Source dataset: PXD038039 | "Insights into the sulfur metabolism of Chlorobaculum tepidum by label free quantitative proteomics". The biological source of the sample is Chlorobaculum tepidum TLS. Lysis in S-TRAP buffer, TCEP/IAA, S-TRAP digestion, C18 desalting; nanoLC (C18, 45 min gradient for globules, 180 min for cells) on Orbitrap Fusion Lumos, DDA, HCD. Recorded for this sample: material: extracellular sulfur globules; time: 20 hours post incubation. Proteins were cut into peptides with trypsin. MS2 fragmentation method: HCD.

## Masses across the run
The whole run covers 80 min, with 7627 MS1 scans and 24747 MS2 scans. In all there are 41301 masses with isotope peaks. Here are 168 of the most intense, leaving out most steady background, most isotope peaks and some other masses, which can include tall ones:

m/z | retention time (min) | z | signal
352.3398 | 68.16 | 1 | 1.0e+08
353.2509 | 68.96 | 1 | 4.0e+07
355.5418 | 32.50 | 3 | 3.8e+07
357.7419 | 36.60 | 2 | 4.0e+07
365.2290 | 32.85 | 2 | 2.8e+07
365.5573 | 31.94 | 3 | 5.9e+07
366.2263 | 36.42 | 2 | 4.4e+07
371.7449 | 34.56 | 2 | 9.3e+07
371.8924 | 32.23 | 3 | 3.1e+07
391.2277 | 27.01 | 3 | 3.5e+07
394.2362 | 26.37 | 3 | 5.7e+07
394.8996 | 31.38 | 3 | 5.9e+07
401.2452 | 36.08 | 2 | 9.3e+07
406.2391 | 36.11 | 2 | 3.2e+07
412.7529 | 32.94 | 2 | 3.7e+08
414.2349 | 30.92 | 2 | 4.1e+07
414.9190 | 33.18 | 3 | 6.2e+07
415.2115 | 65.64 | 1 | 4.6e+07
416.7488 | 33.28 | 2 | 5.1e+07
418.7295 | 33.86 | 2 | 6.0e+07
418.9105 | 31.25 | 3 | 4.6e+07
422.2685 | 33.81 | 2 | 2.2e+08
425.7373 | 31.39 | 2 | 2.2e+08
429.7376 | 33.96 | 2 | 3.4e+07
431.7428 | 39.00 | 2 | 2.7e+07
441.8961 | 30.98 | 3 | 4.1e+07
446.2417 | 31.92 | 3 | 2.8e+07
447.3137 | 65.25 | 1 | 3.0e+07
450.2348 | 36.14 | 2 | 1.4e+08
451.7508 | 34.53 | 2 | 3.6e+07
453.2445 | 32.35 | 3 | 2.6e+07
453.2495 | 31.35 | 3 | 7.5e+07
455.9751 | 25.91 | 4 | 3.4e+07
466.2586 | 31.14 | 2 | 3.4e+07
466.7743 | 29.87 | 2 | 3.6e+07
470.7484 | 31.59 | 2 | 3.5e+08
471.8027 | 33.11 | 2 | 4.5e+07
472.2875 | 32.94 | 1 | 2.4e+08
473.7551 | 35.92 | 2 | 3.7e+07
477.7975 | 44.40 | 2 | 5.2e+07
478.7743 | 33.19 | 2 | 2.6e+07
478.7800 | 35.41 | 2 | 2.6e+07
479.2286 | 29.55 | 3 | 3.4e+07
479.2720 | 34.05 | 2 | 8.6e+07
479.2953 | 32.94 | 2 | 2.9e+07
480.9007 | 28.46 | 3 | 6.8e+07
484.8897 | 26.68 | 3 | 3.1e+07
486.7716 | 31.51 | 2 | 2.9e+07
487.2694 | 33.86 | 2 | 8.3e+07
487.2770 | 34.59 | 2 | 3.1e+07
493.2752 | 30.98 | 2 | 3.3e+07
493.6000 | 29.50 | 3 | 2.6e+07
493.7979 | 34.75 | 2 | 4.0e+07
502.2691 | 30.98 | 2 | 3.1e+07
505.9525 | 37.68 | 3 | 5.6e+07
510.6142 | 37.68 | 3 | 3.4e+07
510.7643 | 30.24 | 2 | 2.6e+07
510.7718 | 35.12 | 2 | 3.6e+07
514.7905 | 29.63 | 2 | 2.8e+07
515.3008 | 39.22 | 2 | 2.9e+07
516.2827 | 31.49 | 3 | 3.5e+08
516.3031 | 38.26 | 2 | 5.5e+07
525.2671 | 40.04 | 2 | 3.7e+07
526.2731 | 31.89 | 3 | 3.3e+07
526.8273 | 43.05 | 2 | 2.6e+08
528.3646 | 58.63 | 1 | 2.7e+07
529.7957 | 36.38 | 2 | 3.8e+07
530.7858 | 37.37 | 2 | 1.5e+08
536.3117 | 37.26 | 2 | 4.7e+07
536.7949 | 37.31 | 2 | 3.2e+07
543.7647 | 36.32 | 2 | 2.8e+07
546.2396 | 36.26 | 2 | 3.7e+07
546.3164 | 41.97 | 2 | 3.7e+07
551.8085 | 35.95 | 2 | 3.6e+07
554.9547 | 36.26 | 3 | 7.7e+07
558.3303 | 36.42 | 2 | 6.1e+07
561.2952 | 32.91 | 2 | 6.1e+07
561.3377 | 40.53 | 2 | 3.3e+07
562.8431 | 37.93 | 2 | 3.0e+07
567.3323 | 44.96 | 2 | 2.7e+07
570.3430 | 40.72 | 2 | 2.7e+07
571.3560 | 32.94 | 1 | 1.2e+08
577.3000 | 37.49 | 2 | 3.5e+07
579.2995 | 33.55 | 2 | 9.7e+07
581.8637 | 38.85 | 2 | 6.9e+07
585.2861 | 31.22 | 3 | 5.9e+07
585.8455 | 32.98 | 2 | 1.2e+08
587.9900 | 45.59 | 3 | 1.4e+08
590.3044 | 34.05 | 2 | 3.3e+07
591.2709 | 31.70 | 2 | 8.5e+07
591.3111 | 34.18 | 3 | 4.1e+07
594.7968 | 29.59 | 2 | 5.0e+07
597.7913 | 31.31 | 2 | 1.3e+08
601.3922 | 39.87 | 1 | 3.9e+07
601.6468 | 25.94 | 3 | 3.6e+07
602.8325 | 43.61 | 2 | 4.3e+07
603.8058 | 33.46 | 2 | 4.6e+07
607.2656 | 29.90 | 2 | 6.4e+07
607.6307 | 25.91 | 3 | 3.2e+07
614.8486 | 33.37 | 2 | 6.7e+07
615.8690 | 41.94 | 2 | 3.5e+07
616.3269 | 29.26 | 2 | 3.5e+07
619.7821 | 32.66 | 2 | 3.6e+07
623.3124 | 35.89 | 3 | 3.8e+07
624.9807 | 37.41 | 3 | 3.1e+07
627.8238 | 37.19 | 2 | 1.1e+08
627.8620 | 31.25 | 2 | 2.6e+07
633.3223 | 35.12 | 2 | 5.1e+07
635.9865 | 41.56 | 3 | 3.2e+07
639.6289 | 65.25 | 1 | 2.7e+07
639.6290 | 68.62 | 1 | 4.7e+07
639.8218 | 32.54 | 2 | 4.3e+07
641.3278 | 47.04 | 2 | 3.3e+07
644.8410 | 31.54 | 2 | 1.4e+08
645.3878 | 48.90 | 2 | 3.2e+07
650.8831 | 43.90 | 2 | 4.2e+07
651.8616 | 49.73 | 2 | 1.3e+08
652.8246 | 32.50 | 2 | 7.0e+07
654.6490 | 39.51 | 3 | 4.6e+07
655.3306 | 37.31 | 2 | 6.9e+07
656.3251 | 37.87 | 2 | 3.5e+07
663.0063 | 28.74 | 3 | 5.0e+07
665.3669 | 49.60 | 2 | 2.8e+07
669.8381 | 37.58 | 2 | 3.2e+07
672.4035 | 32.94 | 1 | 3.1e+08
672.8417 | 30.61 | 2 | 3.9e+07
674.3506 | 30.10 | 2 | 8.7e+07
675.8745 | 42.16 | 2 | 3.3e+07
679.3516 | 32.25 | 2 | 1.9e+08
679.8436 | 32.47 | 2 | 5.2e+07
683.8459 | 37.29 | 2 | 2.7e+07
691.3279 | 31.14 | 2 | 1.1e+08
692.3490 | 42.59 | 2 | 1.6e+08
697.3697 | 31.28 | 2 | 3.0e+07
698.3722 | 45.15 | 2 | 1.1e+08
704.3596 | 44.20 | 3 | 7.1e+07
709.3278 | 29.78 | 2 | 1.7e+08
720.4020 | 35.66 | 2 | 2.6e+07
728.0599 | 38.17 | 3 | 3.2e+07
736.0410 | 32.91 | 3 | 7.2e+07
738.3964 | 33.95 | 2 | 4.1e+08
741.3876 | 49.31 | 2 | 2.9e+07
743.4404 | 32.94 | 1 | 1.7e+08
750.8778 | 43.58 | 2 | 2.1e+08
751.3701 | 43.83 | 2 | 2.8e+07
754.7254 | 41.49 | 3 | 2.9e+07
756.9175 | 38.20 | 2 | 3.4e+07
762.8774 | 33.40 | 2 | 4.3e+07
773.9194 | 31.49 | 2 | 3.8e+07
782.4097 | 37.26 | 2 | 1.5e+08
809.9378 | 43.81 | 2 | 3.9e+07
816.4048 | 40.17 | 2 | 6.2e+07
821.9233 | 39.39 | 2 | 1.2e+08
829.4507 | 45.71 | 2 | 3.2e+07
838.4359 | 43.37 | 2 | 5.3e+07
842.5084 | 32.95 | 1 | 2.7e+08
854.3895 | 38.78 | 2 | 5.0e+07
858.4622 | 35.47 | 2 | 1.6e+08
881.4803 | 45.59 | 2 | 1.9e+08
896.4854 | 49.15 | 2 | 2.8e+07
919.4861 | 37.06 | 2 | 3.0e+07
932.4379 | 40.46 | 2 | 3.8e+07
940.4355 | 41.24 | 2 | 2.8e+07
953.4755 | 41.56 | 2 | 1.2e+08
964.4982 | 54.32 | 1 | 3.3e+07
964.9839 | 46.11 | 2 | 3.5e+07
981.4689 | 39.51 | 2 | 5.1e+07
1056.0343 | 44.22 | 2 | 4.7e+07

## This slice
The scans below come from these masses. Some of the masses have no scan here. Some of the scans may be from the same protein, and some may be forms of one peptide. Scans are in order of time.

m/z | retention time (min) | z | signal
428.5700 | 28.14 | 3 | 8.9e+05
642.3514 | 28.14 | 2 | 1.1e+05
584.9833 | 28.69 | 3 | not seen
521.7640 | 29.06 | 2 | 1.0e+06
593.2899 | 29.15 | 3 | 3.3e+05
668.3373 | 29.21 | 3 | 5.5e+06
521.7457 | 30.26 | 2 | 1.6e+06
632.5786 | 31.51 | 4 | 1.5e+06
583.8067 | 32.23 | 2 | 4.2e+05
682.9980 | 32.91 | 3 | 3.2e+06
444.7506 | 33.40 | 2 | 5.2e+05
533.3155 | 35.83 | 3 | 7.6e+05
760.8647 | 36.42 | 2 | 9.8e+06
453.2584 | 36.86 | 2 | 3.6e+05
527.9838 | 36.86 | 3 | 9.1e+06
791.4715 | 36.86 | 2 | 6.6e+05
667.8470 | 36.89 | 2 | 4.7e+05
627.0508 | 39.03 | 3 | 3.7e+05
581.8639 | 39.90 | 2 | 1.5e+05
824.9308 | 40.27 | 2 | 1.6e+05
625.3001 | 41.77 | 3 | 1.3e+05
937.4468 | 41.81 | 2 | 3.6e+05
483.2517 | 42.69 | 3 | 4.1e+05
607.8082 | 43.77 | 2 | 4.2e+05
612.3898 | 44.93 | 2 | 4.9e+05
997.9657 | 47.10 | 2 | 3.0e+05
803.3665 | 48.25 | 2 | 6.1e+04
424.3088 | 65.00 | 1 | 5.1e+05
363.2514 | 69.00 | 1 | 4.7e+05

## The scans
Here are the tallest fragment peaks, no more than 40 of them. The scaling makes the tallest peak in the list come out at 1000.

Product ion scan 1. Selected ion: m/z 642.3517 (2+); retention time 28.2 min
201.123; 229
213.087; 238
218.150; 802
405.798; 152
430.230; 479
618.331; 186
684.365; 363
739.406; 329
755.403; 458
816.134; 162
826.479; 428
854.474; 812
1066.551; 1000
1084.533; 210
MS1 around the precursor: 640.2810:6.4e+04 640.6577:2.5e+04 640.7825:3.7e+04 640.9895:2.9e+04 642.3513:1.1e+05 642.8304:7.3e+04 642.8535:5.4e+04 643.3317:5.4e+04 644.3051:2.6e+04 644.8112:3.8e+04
Fragment assignments: 218.15 y(2) +AK, 430.23 y(4) +PD, 684.37 b(6), 755.40 b(7) +A, 854.47 b(8) +V, 1066.55 b(10) +PD, 201.12 y(2)-NH3, 826.48 a(8), 213.09 int(PD)
Match: VVVRDDAVPDAK
Conf.: fairly confident
Source protein: Type III restriction enzyme, res subunit (CT1730, Q8KBQ4)

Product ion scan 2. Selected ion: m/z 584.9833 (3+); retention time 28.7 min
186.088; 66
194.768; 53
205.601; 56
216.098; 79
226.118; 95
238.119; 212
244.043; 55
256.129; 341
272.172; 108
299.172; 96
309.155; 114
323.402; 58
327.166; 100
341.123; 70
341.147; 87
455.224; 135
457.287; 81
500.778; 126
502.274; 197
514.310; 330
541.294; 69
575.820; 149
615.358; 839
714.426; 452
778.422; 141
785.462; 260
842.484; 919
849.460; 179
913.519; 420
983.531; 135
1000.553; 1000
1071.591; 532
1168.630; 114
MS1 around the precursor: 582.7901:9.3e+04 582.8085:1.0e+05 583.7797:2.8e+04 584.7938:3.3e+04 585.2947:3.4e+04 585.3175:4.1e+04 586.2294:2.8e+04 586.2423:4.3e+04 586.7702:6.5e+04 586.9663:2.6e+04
Fragment assignments: 272.17 y(2) +PR, 457.29 y(4) +GK, 514.31 y(5) +G, 615.36 y(6) +T, 714.43 y(7) +V, 785.46 y(8) +A, 842.48 y(9) +G, 913.52 y(10) +A, 1000.55 y(11) +S, 500.78 y(11)^2, 1071.59 y(12) +A, 983.53 y(11)-NH3, 575.82 y(13)-H2O^2, 186.09 int(GQ), 216.10 int(SAG), 238.12 int(PAS-H2O), 256.13 int(PAS), 299.17 int(LGQ), 327.17 int(APAS), 455.22 int(PASAGA)
Match: SLGQGAAPASAGAVTGGKPR
Conf.: confident
Source protein: Cytochrome b6-f complex iron-sulfur subunit (petC, Q9F722)

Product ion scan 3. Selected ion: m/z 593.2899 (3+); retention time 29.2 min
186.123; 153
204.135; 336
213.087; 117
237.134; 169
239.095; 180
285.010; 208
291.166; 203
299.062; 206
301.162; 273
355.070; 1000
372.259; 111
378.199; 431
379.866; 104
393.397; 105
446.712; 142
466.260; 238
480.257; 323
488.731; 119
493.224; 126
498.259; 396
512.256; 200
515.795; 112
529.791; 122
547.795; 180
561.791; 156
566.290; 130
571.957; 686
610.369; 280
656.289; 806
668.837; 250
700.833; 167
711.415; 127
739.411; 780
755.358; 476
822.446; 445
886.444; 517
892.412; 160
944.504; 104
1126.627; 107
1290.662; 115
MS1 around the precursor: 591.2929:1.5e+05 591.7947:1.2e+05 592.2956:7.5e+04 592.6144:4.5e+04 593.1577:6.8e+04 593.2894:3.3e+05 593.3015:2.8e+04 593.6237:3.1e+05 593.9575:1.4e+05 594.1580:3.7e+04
Fragment assignments: 204.14 y(2) +GK, 291.17 y(3) +S, 378.20 y(4) +S, 493.22 y(5) +D, 656.29 y(6) +Y, 755.36 y(7) +V, 892.41 y(8) +H, 446.71 y(8)^2, 301.16 b(3) +SGR, 610.37 b(6) +PVL, 739.41 b(7) +E, 886.44 b(8) +M[+15.9949], 512.26 b(9)^2 +H, 561.79 b(10)^2 +V, 700.83 b(12)^2 +YD, 186.12 y(2)-H2O, 480.26 b(5)-NH3, 822.45 b(8)-CH4SO, 711.42 a(7), 571.96 precursor-CH4SO^3, 237.13 int(HV)
Match: SGRPVLEM[+15.9949]HVYDSSGK
Conf.: confident
Source protein: Protein TolB homolog (CT0636, Q8KEQ0)

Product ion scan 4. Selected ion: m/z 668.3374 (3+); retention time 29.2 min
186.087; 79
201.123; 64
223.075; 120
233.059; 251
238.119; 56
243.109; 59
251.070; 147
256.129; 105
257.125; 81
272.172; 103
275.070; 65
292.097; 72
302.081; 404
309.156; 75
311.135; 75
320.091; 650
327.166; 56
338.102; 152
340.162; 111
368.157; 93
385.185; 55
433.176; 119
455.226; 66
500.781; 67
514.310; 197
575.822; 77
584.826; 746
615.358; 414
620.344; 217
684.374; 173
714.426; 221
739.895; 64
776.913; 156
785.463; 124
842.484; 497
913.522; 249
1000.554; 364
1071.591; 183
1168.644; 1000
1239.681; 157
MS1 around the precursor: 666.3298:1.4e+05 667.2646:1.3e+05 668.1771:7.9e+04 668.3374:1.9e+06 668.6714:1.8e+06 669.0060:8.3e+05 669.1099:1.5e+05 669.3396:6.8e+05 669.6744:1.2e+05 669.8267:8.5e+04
Compared with scan 2, this peptide measures about 250.06 Da heavier. Shared peaks include scan 2's y(6), y(7), y(8), y(9), y(10), y(11), y(11)^2 and y(12).
Fragment assignments: 272.17 y(2) +PR, 514.31 y(5) +GGK, 615.36 y(6) +T, 714.43 y(7) +V, 785.46 y(8) +A, 842.48 y(9) +G, 913.52 y(10) +A, 1000.55 y(11) +S, 500.78 y(11)^2, 1071.59 y(12) +A, 1168.64 y(13) +P, 584.83 y(13)^2, 1239.68 y(14) +A, 620.34 y(14)^2, 684.37 y(16)^2 +GA, 776.91 y(18)^2 +GQ, 251.07 b(2) +M[+31.9898]S, 338.10 b(3) +S, 575.82 y(13)-H2O^2, 739.90 y(17)-NH3^2, 233.06 b(2)-H2O, 320.09 b(3)-H2O, 433.18 b(4)-H2O, 223.08 a(2), 186.09 int(GQ), 201.12 int(SL), 238.12 int(PAS-H2O), 243.11 int(GQG), 256.13 int(PAS), 257.13 int(QGA), 327.17 int(APAS), 455.23 int(PASAGA)
Match: M[+31.9898]SSLGQGAAPASAGAVTGGKPR
Conf.: fairly confident
Source protein: Cytochrome b6-f complex iron-sulfur subunit (petC, Q9F722)

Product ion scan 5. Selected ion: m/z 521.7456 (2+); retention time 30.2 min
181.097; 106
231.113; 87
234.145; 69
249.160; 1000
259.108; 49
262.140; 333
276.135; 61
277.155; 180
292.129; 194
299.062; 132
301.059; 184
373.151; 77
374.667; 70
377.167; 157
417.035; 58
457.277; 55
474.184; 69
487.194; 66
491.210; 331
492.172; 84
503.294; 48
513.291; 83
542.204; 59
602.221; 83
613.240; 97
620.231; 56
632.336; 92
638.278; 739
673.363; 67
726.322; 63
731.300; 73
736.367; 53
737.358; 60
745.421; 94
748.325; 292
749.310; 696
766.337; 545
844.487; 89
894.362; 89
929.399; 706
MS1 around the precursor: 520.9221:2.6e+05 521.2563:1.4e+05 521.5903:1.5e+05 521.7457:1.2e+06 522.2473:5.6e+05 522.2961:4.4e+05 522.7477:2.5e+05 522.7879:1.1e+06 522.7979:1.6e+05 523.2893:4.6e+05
Fragment assignments: 262.14 y(2) +DK, 377.17 y(3) +D, 491.21 y(4) +N, 638.28 y(5) +F, 766.34 y(6) +Q, 929.40 y(7) +Y, 277.16 b(2) +IY, 474.18 y(4)-NH3, 748.33 y(6)-H2O, 749.31 y(6)-NH3, 374.67 y(6)-H2O^2, 249.16 a(2), 276.14 int(QF), 292.13 int(YQ), 492.17 int(FNDD)
Match: IYQFNDDK
Conf.: confident
Source protein: Cytochrome b6-f complex iron-sulfur subunit (petC, Q9F722)
Another precursor seems to contribute: QAVIESAAVR (2+, m/z 522.30): 503.29 y(5), 632.34 y(6), 745.42 y(7), 844.49 y(8)

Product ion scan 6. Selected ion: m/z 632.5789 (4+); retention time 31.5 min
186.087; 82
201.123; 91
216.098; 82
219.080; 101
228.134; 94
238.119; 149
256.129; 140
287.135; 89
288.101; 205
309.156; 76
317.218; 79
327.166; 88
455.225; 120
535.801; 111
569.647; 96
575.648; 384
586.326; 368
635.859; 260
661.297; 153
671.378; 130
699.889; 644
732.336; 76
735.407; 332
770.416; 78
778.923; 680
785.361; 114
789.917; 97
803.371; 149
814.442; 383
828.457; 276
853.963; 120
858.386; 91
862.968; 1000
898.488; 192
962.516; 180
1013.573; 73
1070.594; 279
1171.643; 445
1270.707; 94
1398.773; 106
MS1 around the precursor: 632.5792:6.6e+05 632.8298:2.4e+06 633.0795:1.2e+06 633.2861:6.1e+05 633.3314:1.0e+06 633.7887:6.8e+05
Fragment assignments: 317.22 y(3) +GLK, 828.46 y(7), 1013.57 y(9) +GK, 1070.59 y(10) +G, 535.80 y(10)^2, 1171.64 y(11) +T, 586.33 y(11)^2, 1270.71 y(12) +V, 635.86 y(12)^2, 671.38 y(13)^2 +A, 1398.77 y(14) +G, 699.89 y(14)^2, 735.41 y(15)^2 +A, 778.92 y(16)^2 +S, 814.44 y(17)^2 +A, 862.97 y(18)^2 +P, 575.65 y(18)^3, 898.49 y(19)^2 +A, 962.52 y(21)^2 +GA, 770.42 y(25)^3, 219.08 b(2) +MS, 661.30 b(7), 732.34 b(8) +A, 803.37 b(9) +A, 853.96 y(18)-H2O^2, 288.10 b(3)-H2O, 785.36 b(9)-H2O, 186.09 int(GQ), 201.12 int(SL), 216.10 int(SAG), 228.13 int(GAV), 238.12 int(PAS-H2O), 256.13 int(PAS), 287.14 int(ASAG), 327.17 int(APAS), 455.23 int(PASAGA)
Match: MSSLGQGAAPASAGAVTGGKPREEGLK
Conf.: confident
Source protein: Cytochrome b6-f complex iron-sulfur subunit (petC, Q9F722)

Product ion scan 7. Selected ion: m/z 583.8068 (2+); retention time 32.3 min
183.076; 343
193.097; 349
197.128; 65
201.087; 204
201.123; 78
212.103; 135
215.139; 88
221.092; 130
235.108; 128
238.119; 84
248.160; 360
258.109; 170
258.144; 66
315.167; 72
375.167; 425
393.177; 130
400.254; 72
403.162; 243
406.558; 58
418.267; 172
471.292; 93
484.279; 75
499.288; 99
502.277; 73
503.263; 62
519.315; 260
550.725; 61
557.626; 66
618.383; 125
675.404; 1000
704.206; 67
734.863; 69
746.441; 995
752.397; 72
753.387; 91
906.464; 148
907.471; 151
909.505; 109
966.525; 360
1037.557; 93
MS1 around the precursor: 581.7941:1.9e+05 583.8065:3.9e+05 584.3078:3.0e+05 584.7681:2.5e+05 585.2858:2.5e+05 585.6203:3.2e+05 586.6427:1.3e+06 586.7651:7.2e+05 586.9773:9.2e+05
Fragment assignments: 248.16 y(2) +TK, 418.27 y(4) +GI, 519.32 y(5) +T, 618.38 y(6) +V, 675.40 y(7) +G, 746.44 y(8) +A, 909.51 y(9) +Y, 966.53 y(10) +G, 1037.56 y(11) +A, 201.09 b(2) +EA, 258.11 b(3) +G, 400.25 y(4)-H2O, 183.08 b(2)-H2O, 403.16 b(4)-H2O, 193.10 int(GY-CO), 197.13 int(IT-H2O), 201.12 int(VT), 215.14 int(IT), 221.09 int(GY), 235.11 int(YA), 258.14 int(GVT), 315.17 int(GVTG)
Match: EAGYAGVTGITK
Conf.: confident
Source protein: Type III restriction enzyme, res subunit (CT1730, Q8KBQ4)

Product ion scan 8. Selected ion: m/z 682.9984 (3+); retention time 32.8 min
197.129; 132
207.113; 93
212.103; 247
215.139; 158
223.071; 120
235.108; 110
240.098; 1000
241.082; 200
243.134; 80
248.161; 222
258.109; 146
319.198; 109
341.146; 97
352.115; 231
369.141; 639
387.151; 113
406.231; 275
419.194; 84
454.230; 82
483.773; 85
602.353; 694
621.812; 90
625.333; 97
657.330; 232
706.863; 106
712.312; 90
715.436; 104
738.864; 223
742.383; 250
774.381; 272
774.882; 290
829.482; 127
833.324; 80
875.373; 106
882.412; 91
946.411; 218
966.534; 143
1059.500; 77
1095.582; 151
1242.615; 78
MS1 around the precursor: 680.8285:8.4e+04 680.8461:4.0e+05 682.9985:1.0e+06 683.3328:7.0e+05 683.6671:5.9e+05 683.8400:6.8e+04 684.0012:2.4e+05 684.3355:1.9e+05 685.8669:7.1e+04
Fragment assignments: 248.16 y(2) +TK, 319.20 y(3) +A, 406.23 y(4) +S, 602.35 y(6) +PV, 715.44 y(7) +I, 829.48 y(8) +N, 966.53 y(9) +H, 483.77 y(9)^2, 1095.58 y(10) +E, 1242.62 y(11) +M[+15.9949], 621.81 y(11)^2, 657.33 y(12)^2 +A, 738.86 y(13)^2 +Y, 774.38 y(14)^2 +A, 258.11 b(2) +EQ, 387.15 b(3) +E, 625.33 y(12)-CH4SO^2, 706.86 y(13)-CH4SO^2, 742.38 y(14)-CH4SO^2, 240.10 b(2)-H2O, 241.08 b(2)-NH3, 369.14 b(3)-H2O, 197.13 int(PV), 207.11 int(AY-CO), 215.14 int(EI-CO), 235.11 int(AY), 243.13 int(EI), 774.88 y(14)^2 isotope
Match: EQEIAYAM[+15.9949]EHNIPVSATK
Conf.: confident
Source protein: Argininosuccinate synthase (argG, Q8KDE0)

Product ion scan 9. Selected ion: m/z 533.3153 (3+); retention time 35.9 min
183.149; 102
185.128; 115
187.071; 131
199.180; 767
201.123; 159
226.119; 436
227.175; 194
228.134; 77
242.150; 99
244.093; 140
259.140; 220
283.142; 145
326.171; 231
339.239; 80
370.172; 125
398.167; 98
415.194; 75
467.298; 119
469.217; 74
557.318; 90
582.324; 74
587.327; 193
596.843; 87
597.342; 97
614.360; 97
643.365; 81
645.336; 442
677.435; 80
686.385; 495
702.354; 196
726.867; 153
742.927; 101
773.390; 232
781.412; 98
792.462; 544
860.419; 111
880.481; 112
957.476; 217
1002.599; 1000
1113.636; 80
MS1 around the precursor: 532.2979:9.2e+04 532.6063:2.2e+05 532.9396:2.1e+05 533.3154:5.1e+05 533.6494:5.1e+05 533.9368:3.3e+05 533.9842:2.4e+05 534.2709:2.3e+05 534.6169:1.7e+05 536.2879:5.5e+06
Fragment assignments: no ion series assigned
Match: no reliable match

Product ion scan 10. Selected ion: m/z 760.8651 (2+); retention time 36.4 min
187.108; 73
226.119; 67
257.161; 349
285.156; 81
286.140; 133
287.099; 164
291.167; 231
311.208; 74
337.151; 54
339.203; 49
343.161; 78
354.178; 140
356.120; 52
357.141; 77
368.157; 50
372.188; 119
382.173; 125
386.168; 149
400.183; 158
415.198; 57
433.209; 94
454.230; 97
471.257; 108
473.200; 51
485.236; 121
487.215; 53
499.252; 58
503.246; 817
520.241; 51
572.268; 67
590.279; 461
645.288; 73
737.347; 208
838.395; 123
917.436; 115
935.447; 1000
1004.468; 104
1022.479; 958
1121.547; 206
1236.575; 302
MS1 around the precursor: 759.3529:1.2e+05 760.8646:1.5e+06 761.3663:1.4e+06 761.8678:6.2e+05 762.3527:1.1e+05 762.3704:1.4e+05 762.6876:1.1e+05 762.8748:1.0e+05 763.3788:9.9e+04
Fragment assignments: 291.17 y(3) +GSK, 503.25 y(5) +PD, 590.28 y(6) +S, 737.35 y(7) +F, 838.40 y(8) +T, 935.45 y(9) +P, 1022.48 y(10) +S, 1121.55 y(11) +V, 1236.58 y(12) +D, 285.16 b(4), 400.18 b(5) +D, 499.25 b(6) +V, 485.24 y(5)-H2O, 572.27 y(6)-H2O, 917.44 y(9)-H2O, 1004.47 y(10)-H2O, 382.17 b(5)-H2O, 257.16 a(4), 372.19 a(5), 471.26 a(6), 187.11 int(VS), 286.14 int(GID), 343.16 int(GGID), 357.14 int(SPDG), 433.21 int(SPTF), 645.29 int(PTFSPD)
Match: GGGIDVSPTFSPDGSK
Conf.: confident
Source protein: Protein TolB homolog (CT0636, Q8KEQ0)

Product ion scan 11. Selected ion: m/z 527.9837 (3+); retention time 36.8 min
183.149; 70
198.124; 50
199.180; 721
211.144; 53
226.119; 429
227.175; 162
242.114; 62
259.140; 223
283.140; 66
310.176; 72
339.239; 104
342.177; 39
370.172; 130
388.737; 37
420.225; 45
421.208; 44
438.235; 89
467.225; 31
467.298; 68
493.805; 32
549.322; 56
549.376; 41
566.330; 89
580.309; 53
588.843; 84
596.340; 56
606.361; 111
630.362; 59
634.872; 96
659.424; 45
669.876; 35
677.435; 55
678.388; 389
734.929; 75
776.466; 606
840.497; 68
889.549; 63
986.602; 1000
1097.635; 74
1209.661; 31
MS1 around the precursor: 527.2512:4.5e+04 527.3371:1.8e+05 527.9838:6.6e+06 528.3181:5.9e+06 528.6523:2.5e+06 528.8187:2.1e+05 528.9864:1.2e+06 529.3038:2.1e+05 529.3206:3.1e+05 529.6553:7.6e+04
Fragment assignments: 310.18 y(2) +YK, 438.24 y(3) +Q, 566.33 y(4) +K, 776.47 y(6) +PL, 388.74 y(6)^2, 889.55 y(7) +L, 986.60 y(8) +P, 493.81 y(8)^2, 606.36 y(10)^2 +PQ, 634.87 y(11)^2 +G, 678.39 y(12)^2 +S, 734.93 y(13)^2 +I, 227.18 b(2) +II, 596.34 b(6), 420.23 y(3)-H2O, 421.21 y(3)-NH3, 1097.64 y(9)-NH3, 549.32 y(9)-NH3^2, 669.88 y(12)-NH3^2, 199.18 a(2), 183.15 int(PL-CO), 198.12 int(PQ-CO), 211.14 int(PL), 226.12 int(PQ), 242.11 int(SGP), 283.14 int(GPQ), 339.24 int(PLK), 370.17 int(SGPQ), 467.30 int(PLKQ), 549.38 int(PLPLK), 630.36 int(PLKQY), 677.44 int(PLPLKQ)
Match: IISGPQPLPLKQYK
Conf.: confident
Source protein: Cytochrome b6-f complex iron-sulfur subunit (petC, Q9F722)

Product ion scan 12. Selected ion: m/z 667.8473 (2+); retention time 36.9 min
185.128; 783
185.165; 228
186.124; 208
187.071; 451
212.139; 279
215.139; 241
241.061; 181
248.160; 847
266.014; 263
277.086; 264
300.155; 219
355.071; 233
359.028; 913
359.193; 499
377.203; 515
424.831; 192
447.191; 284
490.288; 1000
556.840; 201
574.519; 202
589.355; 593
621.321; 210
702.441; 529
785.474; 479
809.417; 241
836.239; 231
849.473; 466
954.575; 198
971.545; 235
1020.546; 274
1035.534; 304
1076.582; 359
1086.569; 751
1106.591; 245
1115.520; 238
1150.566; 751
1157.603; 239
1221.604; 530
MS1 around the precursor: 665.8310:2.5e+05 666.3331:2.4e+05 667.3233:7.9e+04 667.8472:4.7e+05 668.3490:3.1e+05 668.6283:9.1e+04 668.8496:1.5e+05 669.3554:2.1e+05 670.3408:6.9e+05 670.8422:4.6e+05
Fragment assignments: 248.16 y(2) +TK, 377.20 y(3) +E, 490.29 y(4) +L, 589.36 y(5) +V, 702.44 y(6) +L, 849.47 y(7) +M[+15.9949], 1035.53 y(9) +GE, 1150.57 y(10) +D, 1221.60 y(11) +A, 185.13 b(2) +LA, 300.16 b(3) +D, 359.19 y(3)-H2O, 785.47 y(7)-CH4SO, 971.55 y(9)-CH4SO, 1086.57 y(10)-CH4SO, 1157.60 y(11)-CH4SO, 187.07 int(AD), 277.09 int(EM[+15.9949]), 447.19 int(GEM[+15.9949]L)
Match: LADGEM[+15.9949]LVLETK
Conf.: confident
Source protein: Type III restriction enzyme, res subunit (CT1730, Q8KBQ4)

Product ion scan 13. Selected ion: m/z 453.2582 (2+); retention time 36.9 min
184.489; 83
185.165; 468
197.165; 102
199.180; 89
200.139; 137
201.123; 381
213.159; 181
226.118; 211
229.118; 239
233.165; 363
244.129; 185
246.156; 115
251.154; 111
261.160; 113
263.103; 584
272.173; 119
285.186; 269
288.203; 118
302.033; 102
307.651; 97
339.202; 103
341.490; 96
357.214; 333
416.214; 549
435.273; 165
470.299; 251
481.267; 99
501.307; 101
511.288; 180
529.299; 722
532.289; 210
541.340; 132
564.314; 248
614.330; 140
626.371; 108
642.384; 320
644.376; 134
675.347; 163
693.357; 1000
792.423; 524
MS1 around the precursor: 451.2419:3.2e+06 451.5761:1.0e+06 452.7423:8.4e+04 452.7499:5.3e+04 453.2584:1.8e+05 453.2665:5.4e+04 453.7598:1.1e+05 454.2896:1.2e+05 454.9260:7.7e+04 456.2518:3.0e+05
Fragment assignments: 288.20 y(2) +IR, 435.27 y(3) +F, 564.31 y(4) +E, 693.36 y(5) +E, 792.42 y(6) +V, 213.16 b(2) +IV, 675.35 y(5)-H2O, 185.17 a(2)
Match: IVEEFIR
Conf.: confident
Source protein: Type III restriction enzyme, res subunit (CT1730, Q8KBQ4)

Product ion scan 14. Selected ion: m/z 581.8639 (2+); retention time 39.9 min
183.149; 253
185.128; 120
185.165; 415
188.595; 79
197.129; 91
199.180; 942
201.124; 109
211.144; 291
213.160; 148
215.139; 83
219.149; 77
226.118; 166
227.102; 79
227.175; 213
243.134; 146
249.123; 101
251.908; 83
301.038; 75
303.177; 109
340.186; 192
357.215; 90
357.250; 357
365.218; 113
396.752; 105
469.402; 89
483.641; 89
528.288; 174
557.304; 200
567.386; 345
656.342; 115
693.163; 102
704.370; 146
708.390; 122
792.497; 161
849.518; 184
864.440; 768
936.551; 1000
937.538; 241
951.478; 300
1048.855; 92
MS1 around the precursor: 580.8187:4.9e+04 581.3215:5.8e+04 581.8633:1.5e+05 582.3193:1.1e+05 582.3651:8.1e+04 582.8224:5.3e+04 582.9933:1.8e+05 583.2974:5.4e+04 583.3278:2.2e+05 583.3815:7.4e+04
Against scan 11, the neutral mass is about 419.22 Da lighter. Recurring here: that scan's b(2). Moved by the same mass, divided by the ion's charge: scan 11's y(6) to 357.25 (y(3) here), y(8) to 567.39 (y(5) here), y(10)^2 to 396.75 (y(7)^2 here).
Fragment assignments: 357.25 y(3) +PLK, 567.39 y(5) +PL, 792.50 y(7) +PQ, 396.75 y(7)^2, 849.52 y(8) +G, 936.55 y(9) +S, 227.18 b(2) +II, 199.18 a(2)
Match: IISGPQPLPLK
Conf.: confident
Source protein: Cytochrome b6-f complex iron-sulfur subunit (petC, Q9F722)

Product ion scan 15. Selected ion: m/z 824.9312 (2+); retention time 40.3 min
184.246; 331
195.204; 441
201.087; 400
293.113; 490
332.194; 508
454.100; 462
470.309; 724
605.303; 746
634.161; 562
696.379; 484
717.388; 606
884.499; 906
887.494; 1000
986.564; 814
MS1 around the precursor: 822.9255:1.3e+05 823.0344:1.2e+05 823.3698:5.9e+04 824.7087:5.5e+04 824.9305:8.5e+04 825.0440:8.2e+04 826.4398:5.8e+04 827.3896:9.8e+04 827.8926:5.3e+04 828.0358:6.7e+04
Fragment assignments: 332.19 y(3) +GQK, 717.39 y(7), 887.49 y(9) +AV, 986.56 y(10) +V, 293.11 b(2) +YE, 201.09 int(AE)
Match: YEGAEIVAVTGNLGQK
Conf.: fairly confident
Source protein: Argininosuccinate synthase (argG, Q8KDE0)

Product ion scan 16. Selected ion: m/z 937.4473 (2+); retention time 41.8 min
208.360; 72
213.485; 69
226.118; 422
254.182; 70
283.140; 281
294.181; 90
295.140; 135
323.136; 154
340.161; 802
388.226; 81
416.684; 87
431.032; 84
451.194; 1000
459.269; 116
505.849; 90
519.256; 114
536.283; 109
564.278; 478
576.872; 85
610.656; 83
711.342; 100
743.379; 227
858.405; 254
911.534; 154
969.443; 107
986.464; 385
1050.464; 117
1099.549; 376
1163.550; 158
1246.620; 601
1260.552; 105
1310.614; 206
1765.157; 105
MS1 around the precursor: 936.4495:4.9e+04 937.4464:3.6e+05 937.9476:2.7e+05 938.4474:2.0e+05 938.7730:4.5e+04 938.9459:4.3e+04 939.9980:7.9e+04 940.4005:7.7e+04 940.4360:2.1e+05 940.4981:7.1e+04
Fragment assignments: 459.27 y(4), 1050.46 y(9), 1163.55 y(10) +I, 1310.61 y(11) +F, 323.14 b(4), 451.19 b(5) +Q, 564.28 b(6) +I, 711.34 b(7) +F, 743.38 y(7)-CH4SO, 858.41 y(8)-CH4SO, 986.46 y(9)-CH4SO, 1099.55 y(10)-CH4SO, 1246.62 y(11)-CH4SO, 295.14 a(4), 536.28 a(6), 283.14 int(GPQ), 340.16 int(GGPQ)
Match: [-17.0265]-QGGPQIFIQDM[+15.9949]NSGQVR
Conf.: fairly confident
Source protein: Protein TolB homolog (CT0636, Q8KEQ0)

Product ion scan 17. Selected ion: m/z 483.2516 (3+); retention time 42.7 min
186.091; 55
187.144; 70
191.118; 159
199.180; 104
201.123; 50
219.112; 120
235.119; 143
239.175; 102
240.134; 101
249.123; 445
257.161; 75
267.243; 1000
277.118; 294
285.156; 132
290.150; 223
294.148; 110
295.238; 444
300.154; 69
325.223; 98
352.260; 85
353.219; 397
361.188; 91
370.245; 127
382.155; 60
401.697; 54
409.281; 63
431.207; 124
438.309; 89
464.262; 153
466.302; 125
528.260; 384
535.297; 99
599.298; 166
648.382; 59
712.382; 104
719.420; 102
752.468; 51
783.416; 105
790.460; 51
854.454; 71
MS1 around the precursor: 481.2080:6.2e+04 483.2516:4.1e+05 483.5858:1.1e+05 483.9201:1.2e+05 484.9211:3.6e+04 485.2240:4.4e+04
Fragment assignments: 294.15 y(2) +M[+15.9949]K, 431.21 y(3) +H, 528.26 y(4) +P, 599.30 y(5) +A, 300.15 y(5)^2, 712.38 y(6) +L, 783.42 y(7) +A, 854.45 y(8) +A, 277.12 b(2) +FE, 464.26 y(4)-CH4SO, 535.30 y(5)-CH4SO, 648.38 y(6)-CH4SO, 719.42 y(7)-CH4SO, 790.46 y(8)-CH4SO, 249.12 a(2), 290.15 int(AFA), 353.22 int(ALAP), 361.19 int(AFAA), 382.16 int(PHM[+15.9949])
Match: FEVAFAALAPHM[+15.9949]K
Conf.: confident
Source protein: Argininosuccinate synthase (argG, Q8KDE0)

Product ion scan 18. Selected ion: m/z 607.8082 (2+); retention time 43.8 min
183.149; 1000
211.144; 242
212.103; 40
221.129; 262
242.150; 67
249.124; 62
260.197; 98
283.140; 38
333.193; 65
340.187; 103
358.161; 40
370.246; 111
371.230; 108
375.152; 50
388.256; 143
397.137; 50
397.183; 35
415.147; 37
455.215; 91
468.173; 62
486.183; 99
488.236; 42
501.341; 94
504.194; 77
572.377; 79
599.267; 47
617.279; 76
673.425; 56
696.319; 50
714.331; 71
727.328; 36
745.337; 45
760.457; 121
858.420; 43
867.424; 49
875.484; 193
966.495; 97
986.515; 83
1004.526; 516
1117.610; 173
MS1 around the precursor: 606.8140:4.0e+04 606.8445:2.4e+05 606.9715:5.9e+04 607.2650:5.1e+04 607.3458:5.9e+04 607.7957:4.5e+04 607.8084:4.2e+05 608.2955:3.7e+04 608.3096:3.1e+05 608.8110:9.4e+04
Fragment assignments: 333.19 y(2) +WK, 867.42 y(6), 966.50 y(7) +V, 249.12 b(2) +TF, 221.13 a(2)
Match: TFVEEYIWK
Conf.: fairly confident
Source protein: Argininosuccinate synthase (argG, Q8KDE0)

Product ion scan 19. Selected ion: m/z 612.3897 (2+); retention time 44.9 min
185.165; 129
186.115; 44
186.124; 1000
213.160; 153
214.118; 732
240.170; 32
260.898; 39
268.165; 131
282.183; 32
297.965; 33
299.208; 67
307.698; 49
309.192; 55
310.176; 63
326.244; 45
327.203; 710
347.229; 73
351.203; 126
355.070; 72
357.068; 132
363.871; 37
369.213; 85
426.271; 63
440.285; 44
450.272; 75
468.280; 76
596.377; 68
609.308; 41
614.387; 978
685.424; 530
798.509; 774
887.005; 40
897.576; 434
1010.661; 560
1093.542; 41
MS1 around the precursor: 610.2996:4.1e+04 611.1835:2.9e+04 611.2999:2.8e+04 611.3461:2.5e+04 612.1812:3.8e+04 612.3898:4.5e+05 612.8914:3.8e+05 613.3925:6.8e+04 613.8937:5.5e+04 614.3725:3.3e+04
Fragment assignments: 347.23 y(3) +TVK, 614.39 y(6) +PGL, 307.70 y(6)^2, 685.42 y(7) +A, 798.51 y(8) +I, 897.58 y(9) +V, 1010.66 y(10) +L, 214.12 b(2) +NV, 327.20 b(3) +L, 426.27 b(4) +V, 596.38 y(6)-H2O, 440.29 y(9)-H2O^2, 309.19 b(3)-H2O, 310.18 b(3)-NH3, 186.12 a(2), 299.21 a(3), 185.17 int(VL-CO), 213.16 int(VL), 268.17 int(PGL), 282.18 int(IAP), 326.24 int(LVI), 369.21 int(PGLT), 468.28 int(PGLTV)
Match: NVLVIAPGLTVK
Conf.: confident
Source protein: Type III restriction enzyme, res subunit (CT1730, Q8KBQ4)

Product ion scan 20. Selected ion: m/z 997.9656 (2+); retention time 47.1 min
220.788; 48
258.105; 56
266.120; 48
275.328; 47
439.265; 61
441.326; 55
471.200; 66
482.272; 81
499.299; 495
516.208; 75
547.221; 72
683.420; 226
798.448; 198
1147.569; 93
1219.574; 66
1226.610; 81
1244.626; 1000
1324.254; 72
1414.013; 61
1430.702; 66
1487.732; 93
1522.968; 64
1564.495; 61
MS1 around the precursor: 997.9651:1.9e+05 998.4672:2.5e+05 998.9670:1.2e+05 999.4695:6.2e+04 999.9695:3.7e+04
Fragment assignments: 499.30 y(5), 683.42 y(7) +AI, 798.45 y(8) +D, 1147.57 y(11) +SFD, 1244.63 y(12) +P, 1430.70 y(13) +W, 1487.73 y(14) +G, 482.27 y(5)-NH3, 1226.61 y(12)-H2O
Match: FDSGTGWPSFDDAIPGAVR
Conf.: fairly confident
Source protein: Peptide methionine sulfoxide reductase MsrA (msrA, Q8KCX9)

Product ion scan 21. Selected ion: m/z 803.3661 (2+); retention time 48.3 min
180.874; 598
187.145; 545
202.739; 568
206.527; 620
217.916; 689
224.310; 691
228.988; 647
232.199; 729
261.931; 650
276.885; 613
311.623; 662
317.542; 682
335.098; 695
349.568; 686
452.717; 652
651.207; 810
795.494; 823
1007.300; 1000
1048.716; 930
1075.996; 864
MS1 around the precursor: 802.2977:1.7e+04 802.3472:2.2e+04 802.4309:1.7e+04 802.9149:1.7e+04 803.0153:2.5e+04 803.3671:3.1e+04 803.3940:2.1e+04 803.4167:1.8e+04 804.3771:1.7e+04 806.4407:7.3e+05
Fragment assignments: no ion series assigned
Match: unknown

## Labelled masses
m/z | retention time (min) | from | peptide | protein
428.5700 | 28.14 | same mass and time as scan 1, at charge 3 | VVVRDDAVPDAK | Type III restriction enzyme, res subunit (Q8KBQ4)
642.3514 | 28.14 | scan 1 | VVVRDDAVPDAK | Type III restriction enzyme, res subunit (Q8KBQ4)
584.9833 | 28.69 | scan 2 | SLGQGAAPASAGAVTGGKPR | petC
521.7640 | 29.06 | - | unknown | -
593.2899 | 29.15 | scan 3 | SGRPVLEM[+15.9949]HVYDSSGK | CT0636
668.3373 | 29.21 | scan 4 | M[+31.9898]SSLGQGAAPASAGAVTGGKPR | petC
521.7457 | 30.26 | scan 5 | IYQFNDDK | petC
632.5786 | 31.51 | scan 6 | MSSLGQGAAPASAGAVTGGKPREEGLK | petC
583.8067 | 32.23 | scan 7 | EAGYAGVTGITK | Type III restriction enzyme, res subunit (Q8KBQ4)
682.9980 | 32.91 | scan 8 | EQEIAYAM[+15.9949]EHNIPVSATK | argG
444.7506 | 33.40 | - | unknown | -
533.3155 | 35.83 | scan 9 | unknown | -
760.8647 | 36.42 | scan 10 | GGGIDVSPTFSPDGSK | CT0636
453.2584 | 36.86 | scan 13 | IVEEFIR | Type III restriction enzyme, res subunit (Q8KBQ4)
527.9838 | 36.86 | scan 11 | IISGPQPLPLKQYK | petC
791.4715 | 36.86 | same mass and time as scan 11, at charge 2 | IISGPQPLPLKQYK | petC
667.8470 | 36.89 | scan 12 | LADGEM[+15.9949]LVLETK | Type III restriction enzyme, res subunit (Q8KBQ4)
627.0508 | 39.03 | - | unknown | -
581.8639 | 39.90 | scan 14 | IISGPQPLPLK | petC
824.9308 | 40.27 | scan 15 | YEGAEIVAVTGNLGQK | argG
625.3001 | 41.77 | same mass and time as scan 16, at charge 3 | [-17.0265]-QGGPQIFIQDM[+15.9949]NSGQVR | CT0636
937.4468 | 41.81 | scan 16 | [-17.0265]-QGGPQIFIQDM[+15.9949]NSGQVR | CT0636
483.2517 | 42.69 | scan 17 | FEVAFAALAPHM[+15.9949]K | argG
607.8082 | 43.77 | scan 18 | TFVEEYIWK | argG
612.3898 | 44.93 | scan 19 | NVLVIAPGLTVK | Type III restriction enzyme, res subunit (Q8KBQ4)
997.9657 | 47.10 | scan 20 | FDSGTGWPSFDDAIPGAVR | msrA
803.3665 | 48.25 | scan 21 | unknown | -
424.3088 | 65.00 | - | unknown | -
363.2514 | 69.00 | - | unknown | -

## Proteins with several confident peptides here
- Scans 1, 7, 12, 13 and 19: 5 peptides of Type III restriction enzyme, res subunit (CT1730, Q8KBQ4). These scans cover residues 76-87, 178-189, 367-378, 740-746 and 879-890 of its 945 residues.
- Scans 2, 4, 5, 6, 11 and 14: 6 peptides of Cytochrome b6-f complex iron-sulfur subunit (petC, Q9F722). These scans cover residues 13-39, 100-107 and 155-168 of its 181 residues.
- Scans 3, 10 and 16: 3 peptides of Protein TolB homolog (CT0636, Q8KEQ0). These scans cover residues 118-133, 288-303 and 311-327 of its 434 residues.
- Scans 8, 15, 17 and 18: 4 peptides of Argininosuccinate synthase (argG, Q8KDE0). These scans cover residues 27-42, 68-76, 129-141 and 155-172 of its 401 residues.